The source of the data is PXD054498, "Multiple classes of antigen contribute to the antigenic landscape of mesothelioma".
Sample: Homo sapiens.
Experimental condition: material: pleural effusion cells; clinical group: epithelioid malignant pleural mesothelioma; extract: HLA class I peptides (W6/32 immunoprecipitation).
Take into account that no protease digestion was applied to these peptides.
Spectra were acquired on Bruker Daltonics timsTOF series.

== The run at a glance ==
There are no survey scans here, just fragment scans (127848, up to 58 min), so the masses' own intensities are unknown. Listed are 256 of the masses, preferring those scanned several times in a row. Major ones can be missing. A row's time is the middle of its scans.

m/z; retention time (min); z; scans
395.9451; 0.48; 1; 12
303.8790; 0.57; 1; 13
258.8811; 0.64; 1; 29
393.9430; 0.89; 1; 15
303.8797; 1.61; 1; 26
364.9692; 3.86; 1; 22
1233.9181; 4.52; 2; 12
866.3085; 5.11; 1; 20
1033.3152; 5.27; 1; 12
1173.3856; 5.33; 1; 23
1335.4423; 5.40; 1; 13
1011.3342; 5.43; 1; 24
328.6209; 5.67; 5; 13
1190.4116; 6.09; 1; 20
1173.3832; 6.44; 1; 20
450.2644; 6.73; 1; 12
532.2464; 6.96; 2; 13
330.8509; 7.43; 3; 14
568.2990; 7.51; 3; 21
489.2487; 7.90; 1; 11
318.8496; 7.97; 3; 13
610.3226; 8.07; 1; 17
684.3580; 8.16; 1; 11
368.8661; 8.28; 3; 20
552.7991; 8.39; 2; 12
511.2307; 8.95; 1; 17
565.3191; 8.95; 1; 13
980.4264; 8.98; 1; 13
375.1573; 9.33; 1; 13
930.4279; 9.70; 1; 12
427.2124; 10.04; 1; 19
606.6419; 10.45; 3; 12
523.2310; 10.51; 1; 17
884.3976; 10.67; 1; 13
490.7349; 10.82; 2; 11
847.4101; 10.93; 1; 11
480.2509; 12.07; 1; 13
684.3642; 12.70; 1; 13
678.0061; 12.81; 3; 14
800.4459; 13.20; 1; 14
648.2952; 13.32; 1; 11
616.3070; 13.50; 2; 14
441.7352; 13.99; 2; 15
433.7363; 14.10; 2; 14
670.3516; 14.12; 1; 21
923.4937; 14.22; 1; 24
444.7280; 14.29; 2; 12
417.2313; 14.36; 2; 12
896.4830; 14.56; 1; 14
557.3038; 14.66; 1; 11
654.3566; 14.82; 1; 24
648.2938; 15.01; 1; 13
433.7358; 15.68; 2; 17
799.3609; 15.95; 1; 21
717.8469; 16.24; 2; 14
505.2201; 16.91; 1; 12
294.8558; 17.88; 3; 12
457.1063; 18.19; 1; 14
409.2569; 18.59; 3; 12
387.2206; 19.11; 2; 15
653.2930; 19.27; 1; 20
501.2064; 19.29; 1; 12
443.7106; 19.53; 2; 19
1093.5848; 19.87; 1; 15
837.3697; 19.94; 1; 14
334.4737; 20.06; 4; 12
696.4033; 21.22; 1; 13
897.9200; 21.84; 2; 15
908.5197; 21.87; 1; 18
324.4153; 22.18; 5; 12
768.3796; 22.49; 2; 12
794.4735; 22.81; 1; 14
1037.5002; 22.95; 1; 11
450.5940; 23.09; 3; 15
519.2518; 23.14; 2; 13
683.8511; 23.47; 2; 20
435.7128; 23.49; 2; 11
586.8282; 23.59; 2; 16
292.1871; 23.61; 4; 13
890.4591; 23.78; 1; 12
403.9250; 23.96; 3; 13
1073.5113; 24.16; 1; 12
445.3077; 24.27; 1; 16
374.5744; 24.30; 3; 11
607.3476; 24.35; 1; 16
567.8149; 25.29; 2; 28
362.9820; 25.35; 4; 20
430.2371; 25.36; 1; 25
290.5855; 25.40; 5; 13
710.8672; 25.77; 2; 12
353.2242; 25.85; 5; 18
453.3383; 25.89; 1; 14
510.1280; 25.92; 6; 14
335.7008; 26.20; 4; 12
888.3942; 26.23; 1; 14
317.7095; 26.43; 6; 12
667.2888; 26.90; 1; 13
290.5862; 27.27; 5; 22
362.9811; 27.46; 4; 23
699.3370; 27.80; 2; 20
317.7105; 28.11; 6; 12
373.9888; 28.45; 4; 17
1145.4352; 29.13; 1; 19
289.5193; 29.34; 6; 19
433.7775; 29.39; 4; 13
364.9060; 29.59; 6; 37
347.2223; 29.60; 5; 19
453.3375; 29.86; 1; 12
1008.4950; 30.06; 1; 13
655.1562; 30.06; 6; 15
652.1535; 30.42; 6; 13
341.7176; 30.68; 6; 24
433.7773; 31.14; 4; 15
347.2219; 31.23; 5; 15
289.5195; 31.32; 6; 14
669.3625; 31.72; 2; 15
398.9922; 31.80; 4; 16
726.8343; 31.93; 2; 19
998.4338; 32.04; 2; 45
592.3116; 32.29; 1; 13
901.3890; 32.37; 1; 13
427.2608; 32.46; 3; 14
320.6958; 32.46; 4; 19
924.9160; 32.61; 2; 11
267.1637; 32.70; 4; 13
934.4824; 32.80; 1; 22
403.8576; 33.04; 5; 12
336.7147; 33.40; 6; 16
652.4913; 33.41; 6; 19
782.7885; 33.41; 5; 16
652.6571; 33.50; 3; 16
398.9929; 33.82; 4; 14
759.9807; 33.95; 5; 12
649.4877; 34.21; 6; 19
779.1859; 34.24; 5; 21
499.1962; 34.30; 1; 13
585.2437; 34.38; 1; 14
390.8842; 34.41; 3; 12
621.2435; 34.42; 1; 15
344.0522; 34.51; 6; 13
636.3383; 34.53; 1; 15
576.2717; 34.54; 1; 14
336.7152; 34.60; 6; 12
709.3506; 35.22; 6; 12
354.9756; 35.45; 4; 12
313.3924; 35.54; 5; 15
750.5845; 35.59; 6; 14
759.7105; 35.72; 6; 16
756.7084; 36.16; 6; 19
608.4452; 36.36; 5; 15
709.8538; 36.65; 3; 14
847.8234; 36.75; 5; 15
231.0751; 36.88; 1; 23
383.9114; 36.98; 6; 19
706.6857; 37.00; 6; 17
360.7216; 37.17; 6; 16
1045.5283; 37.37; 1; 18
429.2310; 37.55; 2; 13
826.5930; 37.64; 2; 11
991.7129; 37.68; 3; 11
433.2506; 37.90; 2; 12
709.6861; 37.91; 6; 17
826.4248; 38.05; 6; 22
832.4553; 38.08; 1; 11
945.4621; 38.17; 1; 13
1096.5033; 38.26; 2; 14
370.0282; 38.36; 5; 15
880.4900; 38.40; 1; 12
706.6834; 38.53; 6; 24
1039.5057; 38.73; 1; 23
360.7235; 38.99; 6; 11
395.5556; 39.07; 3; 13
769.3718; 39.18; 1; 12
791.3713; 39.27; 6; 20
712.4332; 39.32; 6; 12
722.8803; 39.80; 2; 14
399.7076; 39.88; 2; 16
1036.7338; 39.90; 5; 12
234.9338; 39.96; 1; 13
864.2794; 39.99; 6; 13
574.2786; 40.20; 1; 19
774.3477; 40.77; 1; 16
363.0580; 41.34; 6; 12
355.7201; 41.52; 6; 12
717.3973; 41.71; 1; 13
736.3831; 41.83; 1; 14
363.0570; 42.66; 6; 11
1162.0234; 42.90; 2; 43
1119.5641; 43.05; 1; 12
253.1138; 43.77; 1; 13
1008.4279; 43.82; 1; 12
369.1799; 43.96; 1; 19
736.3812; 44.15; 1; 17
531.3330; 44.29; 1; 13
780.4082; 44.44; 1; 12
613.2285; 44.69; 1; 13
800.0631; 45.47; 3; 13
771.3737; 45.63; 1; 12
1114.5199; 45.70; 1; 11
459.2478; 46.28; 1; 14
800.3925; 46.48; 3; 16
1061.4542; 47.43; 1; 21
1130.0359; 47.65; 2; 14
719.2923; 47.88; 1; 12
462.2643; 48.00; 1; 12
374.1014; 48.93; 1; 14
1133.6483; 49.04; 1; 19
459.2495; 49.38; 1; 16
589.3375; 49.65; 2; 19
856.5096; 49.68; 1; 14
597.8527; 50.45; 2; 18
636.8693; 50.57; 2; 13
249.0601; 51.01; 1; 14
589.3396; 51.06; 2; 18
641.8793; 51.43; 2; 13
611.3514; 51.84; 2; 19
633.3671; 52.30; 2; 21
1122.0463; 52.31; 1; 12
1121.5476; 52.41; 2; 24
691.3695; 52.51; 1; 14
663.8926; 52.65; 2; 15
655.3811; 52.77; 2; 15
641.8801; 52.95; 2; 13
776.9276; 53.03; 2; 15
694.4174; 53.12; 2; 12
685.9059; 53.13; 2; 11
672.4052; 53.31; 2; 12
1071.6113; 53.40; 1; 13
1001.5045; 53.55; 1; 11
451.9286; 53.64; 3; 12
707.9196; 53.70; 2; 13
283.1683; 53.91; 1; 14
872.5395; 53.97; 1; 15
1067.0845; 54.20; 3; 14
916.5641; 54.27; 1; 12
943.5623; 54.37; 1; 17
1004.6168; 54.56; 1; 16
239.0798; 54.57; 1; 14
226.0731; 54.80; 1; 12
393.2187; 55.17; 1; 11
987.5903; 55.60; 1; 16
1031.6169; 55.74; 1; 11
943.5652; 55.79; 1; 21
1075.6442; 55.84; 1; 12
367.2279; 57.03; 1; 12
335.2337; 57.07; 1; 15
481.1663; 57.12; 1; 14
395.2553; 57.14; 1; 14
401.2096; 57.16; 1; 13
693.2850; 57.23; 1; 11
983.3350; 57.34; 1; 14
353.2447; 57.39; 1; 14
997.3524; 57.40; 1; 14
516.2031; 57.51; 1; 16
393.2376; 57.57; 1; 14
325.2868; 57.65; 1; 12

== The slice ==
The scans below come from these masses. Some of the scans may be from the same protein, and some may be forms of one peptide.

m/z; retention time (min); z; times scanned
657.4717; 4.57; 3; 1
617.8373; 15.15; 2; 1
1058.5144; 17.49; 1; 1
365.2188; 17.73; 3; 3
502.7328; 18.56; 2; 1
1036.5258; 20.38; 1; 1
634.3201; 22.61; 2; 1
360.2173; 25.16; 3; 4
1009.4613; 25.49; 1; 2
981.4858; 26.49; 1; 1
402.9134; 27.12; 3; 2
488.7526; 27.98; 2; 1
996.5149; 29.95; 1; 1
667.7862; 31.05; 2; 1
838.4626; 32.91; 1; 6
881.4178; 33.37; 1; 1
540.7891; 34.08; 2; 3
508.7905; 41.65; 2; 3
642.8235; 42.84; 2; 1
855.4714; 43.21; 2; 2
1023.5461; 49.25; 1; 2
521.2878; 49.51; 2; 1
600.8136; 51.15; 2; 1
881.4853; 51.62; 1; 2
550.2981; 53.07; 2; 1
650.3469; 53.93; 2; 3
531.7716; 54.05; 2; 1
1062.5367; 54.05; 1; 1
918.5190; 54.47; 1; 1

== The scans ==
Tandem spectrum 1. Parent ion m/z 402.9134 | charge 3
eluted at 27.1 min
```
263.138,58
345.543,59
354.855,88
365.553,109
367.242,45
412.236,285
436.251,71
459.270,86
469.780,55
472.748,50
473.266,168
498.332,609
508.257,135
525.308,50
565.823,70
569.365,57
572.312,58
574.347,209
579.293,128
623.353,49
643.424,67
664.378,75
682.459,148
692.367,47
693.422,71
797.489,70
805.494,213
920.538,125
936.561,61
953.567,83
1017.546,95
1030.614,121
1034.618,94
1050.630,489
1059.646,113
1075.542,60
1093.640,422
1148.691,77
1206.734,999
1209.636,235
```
Candidate peptides:
1) RPRDALPRLL - 99%
Fragment assignments:
* 263.138 = b4++
* 367.242 = internal LPR
* 473.266 = b8-NH3++
* 498.332 = y4
* 508.257 = b4-NH3
* 525.308 = b4
* 579.293 = b5-NH3
* 682.459 = y6
* 692.367 = b6-NH3
* 797.489 = y7
* 936.561 = y8-NH3
* 953.567 = y8
* 1050.630 = y9
* 1206.734 = parent

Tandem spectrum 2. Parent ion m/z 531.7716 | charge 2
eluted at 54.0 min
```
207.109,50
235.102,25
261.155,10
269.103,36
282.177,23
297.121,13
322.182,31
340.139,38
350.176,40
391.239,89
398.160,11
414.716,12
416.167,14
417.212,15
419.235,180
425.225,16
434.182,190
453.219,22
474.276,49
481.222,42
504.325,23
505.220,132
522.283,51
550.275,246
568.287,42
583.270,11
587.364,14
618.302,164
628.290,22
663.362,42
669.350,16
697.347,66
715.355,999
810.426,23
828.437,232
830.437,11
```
Candidate peptides:
1) SFLPLAHMF - 99%
Fragment assignments:
* 207.109 = a2
* 235.102 = b2
* 261.155 = internal FL
* 269.103 = internal HM
* 282.177 = internal PLA
* 297.121 = y2
* 322.182 = internal LAH
* 340.139 = internal AHM
* 414.716 = y7++
* 416.167 = y3-H2O
* 419.235 = internal PLAH
* 434.182 = y3
* 453.219 = internal LAHM
* 505.220 = y4
* 550.275 = internal PLAHM
* 618.302 = y5
* 715.355 = y6
* 828.437 = y7

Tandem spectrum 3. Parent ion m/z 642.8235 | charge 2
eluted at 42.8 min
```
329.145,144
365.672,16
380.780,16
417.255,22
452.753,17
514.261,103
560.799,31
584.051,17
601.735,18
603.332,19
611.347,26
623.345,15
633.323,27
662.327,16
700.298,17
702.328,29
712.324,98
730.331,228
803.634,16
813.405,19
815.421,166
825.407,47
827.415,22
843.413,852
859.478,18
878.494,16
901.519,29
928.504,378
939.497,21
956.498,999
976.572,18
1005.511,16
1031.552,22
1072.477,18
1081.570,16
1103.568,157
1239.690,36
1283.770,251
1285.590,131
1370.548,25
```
Candidate peptides:
1) REIDESLIFY - 99%
Fragment assignments:
* 329.145 = y2
* 365.672 = b6++
* 514.261 = b4
* 702.328 = a6
* 712.324 = b6-H2O
* 730.331 = b6
* 815.421 = a7
* 825.407 = b7-H2O
* 843.413 = b7
* 928.504 = a8
* 956.498 = b8
* 1103.568 = b9

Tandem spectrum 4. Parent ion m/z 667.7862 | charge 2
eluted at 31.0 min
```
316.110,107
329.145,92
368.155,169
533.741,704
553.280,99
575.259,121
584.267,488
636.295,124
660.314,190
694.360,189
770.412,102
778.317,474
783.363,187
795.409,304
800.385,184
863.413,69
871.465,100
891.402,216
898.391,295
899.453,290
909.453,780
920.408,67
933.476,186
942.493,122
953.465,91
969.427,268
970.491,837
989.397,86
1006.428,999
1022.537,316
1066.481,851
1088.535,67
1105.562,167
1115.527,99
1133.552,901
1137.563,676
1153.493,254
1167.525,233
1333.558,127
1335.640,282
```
Candidate peptides:
1) KMMDSGQIDFY - 90%
Fragment assignments:
* 329.145 = y2
* 778.317 = b7
* 863.413 = a8
* 891.402 = b8
* 989.397 = b9-NH3
* 1006.428 = b9
* 1153.493 = b10

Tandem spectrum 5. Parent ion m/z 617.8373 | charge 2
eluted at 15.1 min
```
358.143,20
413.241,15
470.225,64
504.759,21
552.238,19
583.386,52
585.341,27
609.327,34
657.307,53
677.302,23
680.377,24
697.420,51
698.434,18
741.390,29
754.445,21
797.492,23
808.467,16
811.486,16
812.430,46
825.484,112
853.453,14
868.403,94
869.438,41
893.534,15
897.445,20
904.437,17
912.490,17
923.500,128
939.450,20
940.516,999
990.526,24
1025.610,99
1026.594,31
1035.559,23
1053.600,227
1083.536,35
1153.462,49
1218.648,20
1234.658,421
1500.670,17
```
Candidate peptides:
1) KAKAALNGADIY - 95%
Fragment assignments:
* 413.241 = b9++
* 583.386 = b6
* 609.327 = parent-NH3++
* 680.377 = b7-NH3
* 697.420 = b7
* 698.434 = b7 isotope
* 754.445 = b8
* 797.492 = a9
* 808.467 = b9-NH3
* 825.484 = b9
* 923.500 = b10-NH3
* 940.516 = b10
* 1025.610 = a11
* 1035.559 = y10
* 1053.600 = b11
* 1234.658 = parent

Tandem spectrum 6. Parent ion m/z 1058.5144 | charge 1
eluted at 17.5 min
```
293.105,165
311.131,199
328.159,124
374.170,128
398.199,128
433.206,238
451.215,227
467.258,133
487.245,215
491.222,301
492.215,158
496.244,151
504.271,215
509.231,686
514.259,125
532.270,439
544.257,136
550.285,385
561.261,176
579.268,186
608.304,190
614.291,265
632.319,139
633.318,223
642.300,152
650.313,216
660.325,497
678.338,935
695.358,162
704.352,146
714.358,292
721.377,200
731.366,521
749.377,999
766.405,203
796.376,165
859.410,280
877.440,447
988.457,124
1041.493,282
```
Candidate peptides:
1) VYTSVQAQY - 99%
Fragment assignments:
* 328.159 = internal QAQ
* 433.206 = b4-H2O
* 451.215 = b4
* 491.222 = y4-H2O
* 492.215 = y4-NH3
* 509.231 = y4
* 532.270 = b5-H2O
* 550.285 = b5
* 608.304 = y5
* 660.325 = b6-H2O
* 678.338 = b6
* 721.377 = a7
* 731.366 = b7-H2O
* 749.377 = b7
* 796.376 = y7
* 859.410 = b8-H2O
* 877.440 = b8
* 1041.493 = parent-NH3

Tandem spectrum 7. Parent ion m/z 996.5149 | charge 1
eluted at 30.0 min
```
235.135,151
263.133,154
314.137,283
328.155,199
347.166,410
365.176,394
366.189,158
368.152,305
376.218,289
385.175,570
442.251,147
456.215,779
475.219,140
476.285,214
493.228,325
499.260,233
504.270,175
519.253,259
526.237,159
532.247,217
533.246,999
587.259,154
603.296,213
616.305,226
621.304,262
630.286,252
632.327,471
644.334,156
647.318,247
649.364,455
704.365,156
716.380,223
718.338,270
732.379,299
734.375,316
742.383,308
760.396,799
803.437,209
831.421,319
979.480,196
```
Candidate peptides:
1) VYIAGQQAF - 99%
Fragment assignments:
* 235.135 = a2
* 263.133 = b2
* 314.137 = internal GQQ
* 328.155 = internal QQA
* 347.166 = y3-H2O
* 365.176 = y3
* 376.218 = b3
* 385.175 = internal AGQQ
* 475.219 = y4-H2O
* 476.285 = a5
* 493.228 = y4
* 504.270 = b5
* 533.246 = y5-NH3
* 621.304 = y6
* 632.327 = b6
* 734.375 = y7
* 742.383 = b7-H2O
* 760.396 = b7
* 803.437 = a8
* 831.421 = b8
* 979.480 = parent-NH3

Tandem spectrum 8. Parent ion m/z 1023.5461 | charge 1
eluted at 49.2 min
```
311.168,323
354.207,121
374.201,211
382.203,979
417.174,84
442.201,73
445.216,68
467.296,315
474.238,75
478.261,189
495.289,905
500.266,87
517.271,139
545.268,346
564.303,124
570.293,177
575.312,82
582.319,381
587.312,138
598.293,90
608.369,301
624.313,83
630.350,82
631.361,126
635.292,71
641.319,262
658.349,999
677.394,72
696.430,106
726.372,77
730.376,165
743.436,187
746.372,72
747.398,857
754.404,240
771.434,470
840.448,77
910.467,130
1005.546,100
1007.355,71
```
Candidate peptides:
1) IYPVNAISF - 99%
Fragment assignments:
* 311.168 = internal PVN
* 374.201 = b3
* 382.203 = internal PVNA
* 474.238 = internal YPVN
* 495.289 = internal PVNAI
* 570.293 = b5-NH3
* 582.319 = internal PVNAIS
* 587.312 = b5
* 630.350 = a6
* 641.319 = b6-NH3
* 658.349 = b6
* 730.376 = y7-NH3
* 743.436 = a7
* 747.398 = y7
* 754.404 = b7-NH3
* 771.434 = b7
* 840.448 = b8-H2O
* 910.467 = y8

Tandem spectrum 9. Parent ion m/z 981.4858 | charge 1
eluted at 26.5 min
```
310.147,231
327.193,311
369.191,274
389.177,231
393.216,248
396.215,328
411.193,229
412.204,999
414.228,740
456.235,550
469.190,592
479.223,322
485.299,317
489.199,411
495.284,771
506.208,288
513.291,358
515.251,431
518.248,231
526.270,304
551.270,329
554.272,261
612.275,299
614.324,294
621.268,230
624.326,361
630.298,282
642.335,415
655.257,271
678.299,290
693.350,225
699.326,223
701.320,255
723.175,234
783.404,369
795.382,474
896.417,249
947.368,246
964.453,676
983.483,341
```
Candidate peptides:
1) SVVGAVESAY - 90%
Fragment assignments:
* 327.193 = internal VVGA
* 396.215 = b5-H2O
* 414.228 = b5
* 469.190 = y4
* 485.299 = a6
* 495.284 = b6-H2O
* 513.291 = b6
* 621.268 = y6-H2O
* 624.326 = b7-H2O
* 642.335 = b7
* 678.299 = y7-H2O
* 795.382 = y8
* 964.453 = parent-NH3

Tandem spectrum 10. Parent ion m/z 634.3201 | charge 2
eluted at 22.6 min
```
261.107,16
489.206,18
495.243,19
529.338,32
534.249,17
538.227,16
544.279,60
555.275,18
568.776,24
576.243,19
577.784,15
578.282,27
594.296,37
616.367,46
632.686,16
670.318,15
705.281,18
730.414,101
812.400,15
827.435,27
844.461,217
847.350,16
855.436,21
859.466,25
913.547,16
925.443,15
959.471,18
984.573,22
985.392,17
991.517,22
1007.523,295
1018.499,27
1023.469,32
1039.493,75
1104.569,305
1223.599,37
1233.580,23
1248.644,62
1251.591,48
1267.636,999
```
Candidate peptides:
1) YPYNNSQRLL - 99%
Fragment assignments:
* 489.206 = internal PYNN
* 529.338 = y4
* 538.227 = b4
* 544.279 = y9-NH3++
* 568.776 = b9++
* 576.243 = internal PYNNS
* 616.367 = y5
* 730.414 = y6
* 827.435 = y7-NH3
* 844.461 = y7
* 1007.523 = y8
* 1023.469 = b8
* 1104.569 = y9
* 1267.636 = parent

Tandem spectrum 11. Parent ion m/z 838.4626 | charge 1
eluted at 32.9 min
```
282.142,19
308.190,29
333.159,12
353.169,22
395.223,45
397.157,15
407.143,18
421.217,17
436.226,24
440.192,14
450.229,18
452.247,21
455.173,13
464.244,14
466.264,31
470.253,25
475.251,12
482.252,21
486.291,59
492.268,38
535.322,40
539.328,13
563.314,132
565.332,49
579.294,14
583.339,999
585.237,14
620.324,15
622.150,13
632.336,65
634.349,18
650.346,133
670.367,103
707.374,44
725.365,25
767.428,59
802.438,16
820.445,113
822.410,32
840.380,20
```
Candidate peptides:
1) APSPPLSGL - 99%
Fragment assignments:
* 282.142 = internal PSP
* 308.190 = internal PPL
* 353.169 = b4
* 395.223 = internal SPPL
* 450.229 = b5
* 452.247 = internal PPLSG
* 486.291 = y5
* 535.322 = a6
* 563.314 = b6
* 565.332 = y6-H2O
* 583.339 = y6
* 632.336 = b7-H2O
* 650.346 = b7
* 670.367 = y7
* 707.374 = b8
* 767.428 = y8
* 820.445 = parent-H2O

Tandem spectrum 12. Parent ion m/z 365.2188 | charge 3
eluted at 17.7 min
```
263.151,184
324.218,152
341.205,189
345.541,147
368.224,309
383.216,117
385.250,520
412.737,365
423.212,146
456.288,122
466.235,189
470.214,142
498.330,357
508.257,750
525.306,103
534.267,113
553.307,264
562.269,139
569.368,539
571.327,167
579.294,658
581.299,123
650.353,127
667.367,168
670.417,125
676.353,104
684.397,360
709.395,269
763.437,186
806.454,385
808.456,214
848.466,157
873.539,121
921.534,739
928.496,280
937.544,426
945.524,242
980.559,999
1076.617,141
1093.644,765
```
Relative to scan 1, the neutral mass is about 113.08 Da lighter. Shifted by that mass: that scan's y4 to 385.250 (y3 here), y6 to 569.368 (y5 here), y7 to 684.397 (y6 here), y9 to 937.544 (y8 here).
Candidate peptides:
1) RPRDALPRL - 95%
Fragment assignments:
* 263.151 = b4++
* 368.224 = y3-NH3
* 385.250 = y3
* 498.330 = y4
* 508.257 = b4-NH3
* 553.307 = internal PRDAL
* 569.368 = y5
* 579.294 = b5-NH3
* 650.353 = internal PRDALP
* 667.367 = y6-NH3
* 684.397 = y6
* 709.395 = b6
* 806.454 = b7
* 937.544 = y8
* 945.524 = b8-NH3
* 1093.644 = parent

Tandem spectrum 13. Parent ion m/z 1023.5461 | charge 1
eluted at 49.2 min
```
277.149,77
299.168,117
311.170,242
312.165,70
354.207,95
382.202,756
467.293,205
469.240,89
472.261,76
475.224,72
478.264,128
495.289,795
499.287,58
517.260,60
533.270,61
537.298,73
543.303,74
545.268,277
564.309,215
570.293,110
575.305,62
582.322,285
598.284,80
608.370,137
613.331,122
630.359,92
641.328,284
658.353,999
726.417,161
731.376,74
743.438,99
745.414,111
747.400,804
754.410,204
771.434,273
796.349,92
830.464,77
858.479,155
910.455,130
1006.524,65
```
Same precursor as scan 8 and at about the same time. Recurring here: scan 8's b6, b7, y7 and y8.
Candidate peptides:
1) IYPVNAISF - 99%
Fragment assignments:
* 277.149 = b2
* 299.168 = internal NAI
* 311.170 = internal PVN
* 382.202 = internal PVNA
* 495.289 = internal PVNAI
* 533.270 = y5-H2O
* 570.293 = b5-NH3
* 582.322 = internal PVNAIS
* 630.359 = a6
* 641.328 = b6-NH3
* 658.353 = b6
* 743.438 = a7
* 747.400 = y7
* 754.410 = b7-NH3
* 771.434 = b7
* 830.464 = a8
* 858.479 = b8
* 910.455 = y8
* 1006.524 = parent-NH3

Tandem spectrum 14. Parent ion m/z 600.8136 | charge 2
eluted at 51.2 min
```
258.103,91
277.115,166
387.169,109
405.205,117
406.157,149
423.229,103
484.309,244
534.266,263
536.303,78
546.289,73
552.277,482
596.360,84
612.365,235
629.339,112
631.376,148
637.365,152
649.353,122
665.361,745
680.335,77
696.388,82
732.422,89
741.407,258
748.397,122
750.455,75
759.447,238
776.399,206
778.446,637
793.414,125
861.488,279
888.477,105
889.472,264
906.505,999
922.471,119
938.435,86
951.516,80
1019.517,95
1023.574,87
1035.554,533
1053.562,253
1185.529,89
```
Candidate peptides:
1) FFKELIQEF - 99%
Fragment assignments:
* 258.103 = internal QE
* 277.115 = y2-H2O
* 405.205 = internal FKE
* 406.157 = y3-NH3
* 423.229 = b3
* 484.309 = internal KELI
* 534.266 = b4-H2O
* 552.277 = b4
* 637.365 = a5
* 649.353 = y5
* 665.361 = b5
* 750.455 = a6
* 778.446 = b6
* 888.477 = b7-H2O
* 889.472 = b7-NH3
* 906.505 = b7
* 1035.554 = b8
* 1053.562 = y8

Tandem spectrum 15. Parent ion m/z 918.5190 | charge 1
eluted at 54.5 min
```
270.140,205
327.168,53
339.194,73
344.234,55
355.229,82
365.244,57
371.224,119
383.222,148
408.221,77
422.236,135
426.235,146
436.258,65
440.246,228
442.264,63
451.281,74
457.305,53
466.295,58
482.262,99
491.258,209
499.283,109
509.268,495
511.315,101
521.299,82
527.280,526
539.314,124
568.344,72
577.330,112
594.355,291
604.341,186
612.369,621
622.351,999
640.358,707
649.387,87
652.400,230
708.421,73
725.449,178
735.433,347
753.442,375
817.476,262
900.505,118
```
Candidate peptides:
1) TPALGSLLF - 99%
Fragment assignments:
* 270.140 = b3
* 339.194 = internal PALG
* 355.229 = a4
* 371.224 = internal LGSL
* 383.222 = b4
* 422.236 = b5-H2O
* 426.235 = internal PALGS
* 440.246 = b5
* 499.283 = a6
* 509.268 = b6-H2O
* 527.280 = b6
* 539.314 = internal PALGSL
* 612.369 = a7
* 622.351 = b7-H2O
* 640.358 = b7
* 649.387 = y6
* 725.449 = a8
* 735.433 = b8-H2O
* 753.442 = b8
* 817.476 = y8
* 900.505 = parent-H2O

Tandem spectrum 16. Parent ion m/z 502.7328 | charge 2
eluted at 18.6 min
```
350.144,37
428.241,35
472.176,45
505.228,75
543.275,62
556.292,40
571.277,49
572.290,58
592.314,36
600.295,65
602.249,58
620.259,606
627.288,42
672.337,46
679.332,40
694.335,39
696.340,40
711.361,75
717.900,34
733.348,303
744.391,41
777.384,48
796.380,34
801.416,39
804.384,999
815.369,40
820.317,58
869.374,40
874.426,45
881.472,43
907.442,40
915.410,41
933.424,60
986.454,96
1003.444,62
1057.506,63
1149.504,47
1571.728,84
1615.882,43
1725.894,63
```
Candidate peptides:
1) AEALDKDGW - 99%
Fragment assignments:
* 428.241 = internal ALDK
* 505.228 = y4
* 602.249 = y5-H2O
* 620.259 = y5
* 733.348 = y6
* 804.384 = y7
* 915.410 = y8-H2O
* 933.424 = y8

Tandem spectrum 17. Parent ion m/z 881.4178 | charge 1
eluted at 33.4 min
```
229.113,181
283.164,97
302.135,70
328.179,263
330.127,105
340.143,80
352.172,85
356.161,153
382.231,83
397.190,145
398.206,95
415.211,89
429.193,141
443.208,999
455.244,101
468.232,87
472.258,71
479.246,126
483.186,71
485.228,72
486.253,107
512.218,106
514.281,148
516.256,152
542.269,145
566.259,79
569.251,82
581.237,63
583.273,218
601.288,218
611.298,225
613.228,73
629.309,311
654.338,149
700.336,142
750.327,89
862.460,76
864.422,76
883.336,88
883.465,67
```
Candidate peptides:
1) DLVDVSAY - 95%
Fragment assignments:
* 229.113 = b2
* 328.179 = b3
* 340.143 = y3
* 415.211 = a4
* 443.208 = b4
* 514.281 = a5
* 542.269 = b5
* 611.298 = b6-H2O
* 700.336 = b7

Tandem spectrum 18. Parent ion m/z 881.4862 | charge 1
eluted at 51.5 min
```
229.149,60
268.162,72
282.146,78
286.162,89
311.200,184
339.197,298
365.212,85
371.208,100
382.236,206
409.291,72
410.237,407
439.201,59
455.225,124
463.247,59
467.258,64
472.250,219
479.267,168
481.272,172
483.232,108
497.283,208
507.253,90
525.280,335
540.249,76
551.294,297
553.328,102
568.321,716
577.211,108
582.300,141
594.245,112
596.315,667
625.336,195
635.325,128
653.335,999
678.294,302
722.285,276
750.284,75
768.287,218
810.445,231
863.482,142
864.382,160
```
Candidate peptides:
1) APGLAWGPL - 99%
Fragment assignments:
* 229.149 = y2
* 268.162 = y3-H2O
* 311.200 = a4
* 339.197 = b4
* 371.208 = internal LAW
* 382.236 = a5
* 410.237 = b5
* 472.250 = y4
* 525.280 = internal PGLAW
* 568.321 = a6
* 582.300 = internal PGLAWG
* 596.315 = b6
* 625.336 = a7
* 635.325 = b7-H2O
* 653.335 = b7
* 810.445 = y8

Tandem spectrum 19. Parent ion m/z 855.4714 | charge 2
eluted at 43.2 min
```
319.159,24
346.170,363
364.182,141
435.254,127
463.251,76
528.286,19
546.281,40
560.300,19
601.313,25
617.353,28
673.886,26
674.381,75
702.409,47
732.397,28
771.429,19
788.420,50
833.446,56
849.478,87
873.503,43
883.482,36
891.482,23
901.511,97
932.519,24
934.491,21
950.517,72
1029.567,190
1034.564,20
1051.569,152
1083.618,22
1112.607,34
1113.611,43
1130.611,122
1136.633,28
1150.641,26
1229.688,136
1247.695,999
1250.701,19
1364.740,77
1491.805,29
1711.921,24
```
Candidate peptides:
1) VTYVPVTTFKNLQTV - 99%
Fragment assignments:
* 346.170 = b3-H2O
* 364.182 = b3
* 435.254 = a4
* 463.251 = b4
* 546.281 = internal PVTTF
* 560.300 = b5
* 673.886 = y12++
* 674.381 = internal PVTTFK
* 702.409 = y6
* 788.420 = b14-NH3++
* 849.478 = y7
* 932.519 = y8-H2O
* 950.517 = y8
* 1034.564 = y9-NH3
* 1051.569 = y9
* 1136.633 = b10
* 1150.641 = y10
* 1229.688 = y11-H2O
* 1247.695 = y11
* 1250.701 = b11
* 1491.805 = b13

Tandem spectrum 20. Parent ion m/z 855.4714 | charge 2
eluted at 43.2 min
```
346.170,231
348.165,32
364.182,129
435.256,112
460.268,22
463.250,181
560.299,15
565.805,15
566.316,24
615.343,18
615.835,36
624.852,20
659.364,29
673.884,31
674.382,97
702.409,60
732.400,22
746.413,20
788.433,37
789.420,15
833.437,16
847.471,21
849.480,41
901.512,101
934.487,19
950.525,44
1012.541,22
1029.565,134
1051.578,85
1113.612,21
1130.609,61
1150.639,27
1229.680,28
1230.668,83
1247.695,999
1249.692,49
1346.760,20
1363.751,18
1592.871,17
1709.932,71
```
Same precursor as scan 19 and at about the same time. Shared peaks include scan 19's b5, y6, y7, y8, y9, y10, y11 and y12++.
Candidate peptides:
1) VTYVPVTTFKNLQTV - 99%
Fragment assignments:
* 346.170 = b3-H2O
* 364.182 = b3
* 435.256 = a4
* 460.268 = y4
* 463.250 = b4
* 560.299 = b5
* 615.343 = y11-H2O++
* 615.835 = y11-NH3++
* 659.364 = b6
* 673.884 = y12++
* 674.382 = internal PVTTFK
* 702.409 = y6
* 746.413 = b13++
* 788.433 = b14-NH3++
* 849.480 = y7
* 950.525 = y8
* 1051.578 = y9
* 1150.639 = y10
* 1229.680 = y11-H2O
* 1230.668 = y11-NH3
* 1247.695 = y11
* 1346.760 = y12
* 1363.751 = b12
* 1592.871 = b14
* 1709.932 = parent

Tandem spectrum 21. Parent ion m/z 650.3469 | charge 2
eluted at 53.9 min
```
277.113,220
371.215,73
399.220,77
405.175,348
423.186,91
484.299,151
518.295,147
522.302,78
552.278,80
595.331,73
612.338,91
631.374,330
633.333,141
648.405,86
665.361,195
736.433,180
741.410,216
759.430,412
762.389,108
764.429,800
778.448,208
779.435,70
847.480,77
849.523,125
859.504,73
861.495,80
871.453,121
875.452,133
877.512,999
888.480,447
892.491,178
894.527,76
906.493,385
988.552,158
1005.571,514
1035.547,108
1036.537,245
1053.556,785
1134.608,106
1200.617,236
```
Compared with scan 14, the neutral mass is about 99.07 Da heavier. Recurring here: scan 14's y8. Shifted by that mass: that scan's b3 to 522.302 (b4 here), b5 to 764.429 (b6 here), b6 to 877.512 (b7 here), b7 to 1005.571 (b8 here), b8 to 1134.608 (b9 here).
Candidate peptides:
1) VFFKELIQEF - 99%
Fragment assignments:
* 277.113 = y2-H2O
* 405.175 = y3-H2O
* 423.186 = y3
* 518.295 = internal FKEL
* 522.302 = b4
* 552.278 = internal FFKE
* 633.333 = b5-H2O
* 736.433 = a6
* 764.429 = b6
* 849.523 = a7
* 859.504 = b7-H2O
* 877.512 = b7
* 888.480 = y7-H2O
* 906.493 = y7
* 988.552 = b8-NH3
* 1005.571 = b8
* 1035.547 = y8-H2O
* 1036.537 = y8-NH3
* 1053.556 = y8
* 1134.608 = b9
* 1200.617 = y9

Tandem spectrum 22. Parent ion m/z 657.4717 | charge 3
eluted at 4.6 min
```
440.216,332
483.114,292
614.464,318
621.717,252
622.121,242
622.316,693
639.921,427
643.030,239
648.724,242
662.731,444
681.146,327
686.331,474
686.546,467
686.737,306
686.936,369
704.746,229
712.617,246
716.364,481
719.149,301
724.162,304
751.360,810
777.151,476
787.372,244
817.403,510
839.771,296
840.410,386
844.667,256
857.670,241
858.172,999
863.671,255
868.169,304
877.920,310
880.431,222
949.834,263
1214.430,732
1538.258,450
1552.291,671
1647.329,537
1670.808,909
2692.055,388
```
Candidate peptides: no confident match

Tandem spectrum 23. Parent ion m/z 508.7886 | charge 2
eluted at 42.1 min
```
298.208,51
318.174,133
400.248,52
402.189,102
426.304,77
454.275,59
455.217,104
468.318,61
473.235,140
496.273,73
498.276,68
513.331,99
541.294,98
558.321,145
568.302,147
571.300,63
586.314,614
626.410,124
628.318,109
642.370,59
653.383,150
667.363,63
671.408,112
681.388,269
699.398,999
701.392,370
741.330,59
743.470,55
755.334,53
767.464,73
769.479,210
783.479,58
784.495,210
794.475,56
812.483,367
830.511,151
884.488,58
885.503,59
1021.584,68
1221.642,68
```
Candidate peptides:
1) GESKAILLW - 85%
2) SAKDALLLW - 10%
Fragment assignments, assuming the first:
* 298.208 = internal AIL
* 318.174 = y2
* 400.248 = internal SKAI
* 402.189 = b4
* 426.304 = internal KAIL
* 455.217 = b5-H2O
* 473.235 = b5
* 558.321 = a6
* 568.302 = b6-H2O
* 586.314 = b6
* 671.408 = a7
* 681.388 = b7-H2O
* 699.398 = b7
* 743.470 = y6
* 784.495 = a8
* 794.475 = b8-H2O
* 812.483 = b8
* 830.511 = y7

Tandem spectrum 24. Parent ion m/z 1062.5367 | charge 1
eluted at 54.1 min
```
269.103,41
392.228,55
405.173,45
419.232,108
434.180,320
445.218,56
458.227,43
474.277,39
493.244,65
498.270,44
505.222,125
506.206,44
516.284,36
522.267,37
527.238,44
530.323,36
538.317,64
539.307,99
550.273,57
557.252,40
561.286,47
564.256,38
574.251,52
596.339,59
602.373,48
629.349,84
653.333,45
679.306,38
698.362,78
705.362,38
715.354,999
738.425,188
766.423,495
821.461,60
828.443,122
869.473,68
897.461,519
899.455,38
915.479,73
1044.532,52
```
The same neutral mass as scan 2, in a different charge state and at about the same time. Recurring here: that scan's y3, y4, y6 and y7.
Candidate peptides:
1) SFLPLAHMF - 99%
Fragment assignments:
* 269.103 = internal HM
* 419.232 = internal PLAH
* 434.180 = y3
* 505.222 = y4
* 550.273 = internal PLAHM
* 715.354 = y6
* 738.425 = a7
* 766.423 = b7
* 828.443 = y7
* 869.473 = a8
* 897.461 = b8
* 1044.532 = parent-H2O

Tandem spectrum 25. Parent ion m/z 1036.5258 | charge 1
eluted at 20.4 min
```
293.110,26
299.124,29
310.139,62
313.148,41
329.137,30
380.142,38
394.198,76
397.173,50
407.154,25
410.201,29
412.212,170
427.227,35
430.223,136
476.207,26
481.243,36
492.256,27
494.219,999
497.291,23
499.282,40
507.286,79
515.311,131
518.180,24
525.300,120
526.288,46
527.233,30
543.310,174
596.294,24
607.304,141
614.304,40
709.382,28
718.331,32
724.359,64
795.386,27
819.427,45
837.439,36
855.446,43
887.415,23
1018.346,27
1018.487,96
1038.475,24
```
Candidate peptides:
1) IQSTIPSQY - 99%
Fragment assignments:
* 310.139 = y2
* 313.148 = internal PSQ
* 397.173 = y3
* 412.212 = b4-H2O
* 430.223 = b4
* 476.207 = y4-H2O
* 494.219 = y4
* 515.311 = a5
* 525.300 = b5-H2O
* 526.288 = b5-NH3
* 543.310 = b5
* 607.304 = y5
* 709.382 = b7-H2O
* 795.386 = y7
* 837.439 = b8-H2O
* 855.446 = b8
* 1018.487 = parent-H2O

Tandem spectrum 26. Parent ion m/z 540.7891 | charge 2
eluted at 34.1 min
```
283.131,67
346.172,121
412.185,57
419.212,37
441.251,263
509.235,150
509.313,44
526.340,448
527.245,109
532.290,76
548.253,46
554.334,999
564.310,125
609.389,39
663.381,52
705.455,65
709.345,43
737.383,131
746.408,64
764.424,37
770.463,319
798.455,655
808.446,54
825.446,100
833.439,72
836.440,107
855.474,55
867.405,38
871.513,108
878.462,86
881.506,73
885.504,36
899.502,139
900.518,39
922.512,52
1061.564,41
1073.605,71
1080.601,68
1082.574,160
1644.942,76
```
Candidate peptides:
1) RVNAIPFTY - 99%
Fragment assignments:
* 283.131 = y2
* 346.172 = internal PFT
* 412.185 = y3-H2O
* 441.251 = b4
* 509.235 = y4-H2O
* 526.340 = a5
* 527.245 = y4
* 532.290 = parent-NH3++
* 554.334 = b5
* 770.463 = a7
* 798.455 = b7
* 871.513 = a8
* 881.506 = b8-H2O
* 899.502 = b8
* 900.518 = b8 isotope

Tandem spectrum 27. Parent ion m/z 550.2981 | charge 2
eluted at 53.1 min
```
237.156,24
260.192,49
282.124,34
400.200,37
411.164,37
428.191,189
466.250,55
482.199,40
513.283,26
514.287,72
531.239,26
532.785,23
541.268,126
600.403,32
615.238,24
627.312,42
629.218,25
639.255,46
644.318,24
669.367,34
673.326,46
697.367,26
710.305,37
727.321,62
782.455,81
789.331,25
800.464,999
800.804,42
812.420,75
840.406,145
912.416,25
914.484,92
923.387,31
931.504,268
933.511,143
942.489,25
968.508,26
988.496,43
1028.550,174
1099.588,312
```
Candidate peptides:
1) APMPCNLIKL - 99%
Fragment assignments:
* 260.192 = y2
* 282.124 = b3-H2O
* 428.191 = internal PCNL
* 466.250 = y8++
* 541.268 = internal PCNLI
* 600.403 = y5
* 669.367 = internal PCNLIK
* 710.305 = b7-NH3
* 727.321 = b7
* 800.464 = y7
* 812.420 = a8
* 840.406 = b8
* 914.484 = y8-NH3
* 931.504 = y8
* 968.508 = b9
* 1028.550 = y9
* 1099.588 = parent

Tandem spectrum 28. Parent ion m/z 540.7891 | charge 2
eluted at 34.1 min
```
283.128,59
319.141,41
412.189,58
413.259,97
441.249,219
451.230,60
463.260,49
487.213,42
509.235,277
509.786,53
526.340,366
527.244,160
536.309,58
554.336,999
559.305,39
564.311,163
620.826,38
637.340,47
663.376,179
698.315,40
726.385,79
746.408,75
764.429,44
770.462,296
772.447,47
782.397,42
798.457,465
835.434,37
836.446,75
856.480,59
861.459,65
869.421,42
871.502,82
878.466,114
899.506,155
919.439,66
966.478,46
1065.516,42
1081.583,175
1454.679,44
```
The same precursor as scan 26 and at about the same time. The peaks in common include that scan's b4, b5, b7, b8, y2 and y4.
Candidate peptides:
1) RVNAIPFTY - 99%
Fragment assignments:
* 283.128 = y2
* 412.189 = y3-H2O
* 413.259 = a4
* 441.249 = b4
* 509.235 = y4-H2O
* 526.340 = a5
* 527.244 = y4
* 554.336 = b5
* 770.462 = a7
* 798.457 = b7
* 871.502 = a8
* 899.506 = b8

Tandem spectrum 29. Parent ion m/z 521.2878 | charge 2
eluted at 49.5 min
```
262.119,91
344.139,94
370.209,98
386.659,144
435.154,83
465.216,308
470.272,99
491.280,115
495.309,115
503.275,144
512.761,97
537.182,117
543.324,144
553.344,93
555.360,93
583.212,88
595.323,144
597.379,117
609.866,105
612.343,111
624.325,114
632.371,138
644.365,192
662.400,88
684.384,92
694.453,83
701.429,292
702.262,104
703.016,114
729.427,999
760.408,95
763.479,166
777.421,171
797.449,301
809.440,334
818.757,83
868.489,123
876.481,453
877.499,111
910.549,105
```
Candidate peptides:
1) FPKAVSVFF - 99%
Fragment assignments:
* 512.761 = parent-NH3++
* 543.324 = b5
* 612.343 = b6-H2O
* 701.429 = a7
* 729.427 = b7
* 797.449 = y7
* 876.481 = b8
* 877.499 = y8-NH3

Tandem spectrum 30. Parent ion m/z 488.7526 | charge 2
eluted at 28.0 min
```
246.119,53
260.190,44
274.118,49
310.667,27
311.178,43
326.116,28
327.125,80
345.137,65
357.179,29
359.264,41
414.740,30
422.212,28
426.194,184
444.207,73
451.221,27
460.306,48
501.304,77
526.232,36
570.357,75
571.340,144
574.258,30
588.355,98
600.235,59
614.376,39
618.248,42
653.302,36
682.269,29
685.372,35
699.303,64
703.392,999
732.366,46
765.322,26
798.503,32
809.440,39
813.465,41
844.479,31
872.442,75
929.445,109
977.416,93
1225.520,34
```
Candidate peptides:
1) SWDQTVKL - 99%
Fragment assignments:
* 246.119 = a2
* 260.190 = y2
* 274.118 = b2
* 327.125 = internal DQT-H2O
* 345.137 = internal DQT
* 359.264 = y3
* 444.207 = internal DQTV
* 460.306 = y4
* 570.357 = y5-H2O
* 571.340 = y5-NH3
* 588.355 = y5
* 600.235 = b5-H2O
* 618.248 = b5
* 685.372 = y6-H2O
* 699.303 = b6-H2O
* 703.392 = y6
* 872.442 = y7-NH3

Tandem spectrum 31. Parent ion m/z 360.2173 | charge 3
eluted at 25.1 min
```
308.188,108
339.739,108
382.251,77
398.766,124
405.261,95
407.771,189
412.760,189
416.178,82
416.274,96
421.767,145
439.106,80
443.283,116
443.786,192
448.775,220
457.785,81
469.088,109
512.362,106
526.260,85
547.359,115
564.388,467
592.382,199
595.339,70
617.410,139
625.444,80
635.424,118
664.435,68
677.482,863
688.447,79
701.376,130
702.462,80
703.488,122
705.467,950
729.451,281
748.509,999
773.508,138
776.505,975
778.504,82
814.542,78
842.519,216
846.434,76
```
Candidate peptides:
1) LYPKARLAF - 30%
2) something else - 70%
Fragment assignments:
* 412.760 = b7-H2O++
* 421.767 = b7++
* 448.775 = b8-NH3++
* 705.467 = y6
* 729.451 = b6
* 842.519 = b7

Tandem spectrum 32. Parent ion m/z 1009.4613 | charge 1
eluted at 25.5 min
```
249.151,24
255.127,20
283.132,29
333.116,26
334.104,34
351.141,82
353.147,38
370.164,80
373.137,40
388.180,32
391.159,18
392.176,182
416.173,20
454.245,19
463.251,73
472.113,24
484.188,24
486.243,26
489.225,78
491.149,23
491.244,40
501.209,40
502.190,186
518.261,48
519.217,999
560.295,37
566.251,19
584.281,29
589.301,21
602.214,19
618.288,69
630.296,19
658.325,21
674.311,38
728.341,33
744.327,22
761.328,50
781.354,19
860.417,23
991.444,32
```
Candidate peptides:
1) LYDVPANSM - 99%
Fragment assignments:
* 249.151 = a2
* 333.116 = y3-H2O
* 351.141 = y3
* 370.164 = internal PANS
* 392.176 = b3
* 463.251 = a4
* 491.244 = b4
* 501.209 = y5-H2O
* 502.190 = y5-NH3
* 519.217 = y5
* 618.288 = y6
* 860.417 = b8
* 991.444 = parent-H2O

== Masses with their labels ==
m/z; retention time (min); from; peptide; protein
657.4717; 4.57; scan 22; unlabelled; -
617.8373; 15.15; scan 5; KAKAALNGADIY; HNRNPLL
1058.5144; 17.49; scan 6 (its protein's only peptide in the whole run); VYTSVQAQY; Uncharacterized protein FLJ45252 (Q6ZSR9) (rests on one peptide)
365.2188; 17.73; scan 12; RPRDALPRL; DNAAF5
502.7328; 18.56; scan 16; AEALDKDGW; ACSL1
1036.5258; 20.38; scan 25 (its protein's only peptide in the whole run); IQSTIPSQY; CERS2 (rests on one peptide)
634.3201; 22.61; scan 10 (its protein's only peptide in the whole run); YPYNNSQRLL; FAM20A (rests on one peptide)
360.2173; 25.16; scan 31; LYPKARLAF (only a guess); MSLN, if the peptide is right
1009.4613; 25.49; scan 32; LYDVPANSM; BUB3
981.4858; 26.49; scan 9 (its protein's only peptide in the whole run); SVVGAVESAY; CTSO (rests on one peptide)
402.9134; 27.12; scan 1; RPRDALPRLL; DNAAF5
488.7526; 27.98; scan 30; SWDQTVKL; BUB3 (or a close relative)
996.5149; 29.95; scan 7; VYIAGQQAF; HNRNPLL
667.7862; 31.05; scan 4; KMMDSGQIDFY; GMEB1
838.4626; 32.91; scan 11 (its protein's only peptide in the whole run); APSPPLSGL; RUSF1 (rests on one peptide)
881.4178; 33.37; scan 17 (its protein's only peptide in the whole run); DLVDVSAY; PPP1R9B (rests on one peptide)
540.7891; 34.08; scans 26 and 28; RVNAIPFTY; MSLN
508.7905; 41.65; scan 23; GESKAILLW; GMEB1
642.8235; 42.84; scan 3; REIDESLIFY; MSLN
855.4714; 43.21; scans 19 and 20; VTYVPVTTFKNLQTV; RPL31
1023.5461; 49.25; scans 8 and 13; IYPVNAISF; BUB3
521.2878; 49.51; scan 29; FPKAVSVFF; SLC16A3 (or a close relative)
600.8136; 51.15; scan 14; FFKELIQEF; SLC16A3
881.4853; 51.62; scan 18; APGLAWGPL; LTBR
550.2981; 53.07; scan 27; APMPCNLIKL; ACSL1
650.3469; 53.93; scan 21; VFFKELIQEF; SLC16A3
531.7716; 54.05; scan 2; SFLPLAHMF; ACSL1 (or a close relative)
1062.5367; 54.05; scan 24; SFLPLAHMF; ACSL1 (or a close relative)
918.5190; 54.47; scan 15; TPALGSLLF; MSLN

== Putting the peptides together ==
- Scans 1 and 12: 2 peptides of Dynein axonemal assembly factor 5 (DNAAF5, Q86Y56). These scans cover residues 109-118 of its 855 residues.
- Scans 2, 16, 24 and 27: 3 peptides of Long-chain-fatty-acid--CoA ligase 1 (ACSL1, P33121). These scans cover residues 318-326, 482-491 and 527-535 of its 698 residues. 1 of the peptides could also come from a close relative.
- Scans 3, 15, 26 and 28: 3 peptides of Mesothelin (MSLN, Q13421). These scans cover residues 15-23, 309-318 and 338-346 of its 630 residues. Scan 31 may belong here too.
- Scans 4 and 23: 2 peptides of Glucocorticoid modulatory element-binding protein 1 (GMEB1, Q9Y692). These scans cover residues 100-108 and 158-168 of its 573 residues.
- Scans 5 and 7: 2 peptides of Heterogeneous nuclear ribonucleoprotein L-like (HNRNPLL, Q8WVV9). These scans cover residues 136-144 and 220-231 of its 542 residues.
- Scans 8, 13, 30 and 32: 3 peptides of Mitotic checkpoint protein BUB3 (BUB3, O43684). These scans cover residues 41-49, 115-122 and 234-242 of its 328 residues. 1 of the peptides could also come from a close relative.
- Scans 14, 21 and 29: 3 peptides of Monocarboxylate transporter 4 (SLC16A3, O15427). These scans cover residues 38-53 of its 465 residues. 1 of the peptides could also come from a close relative.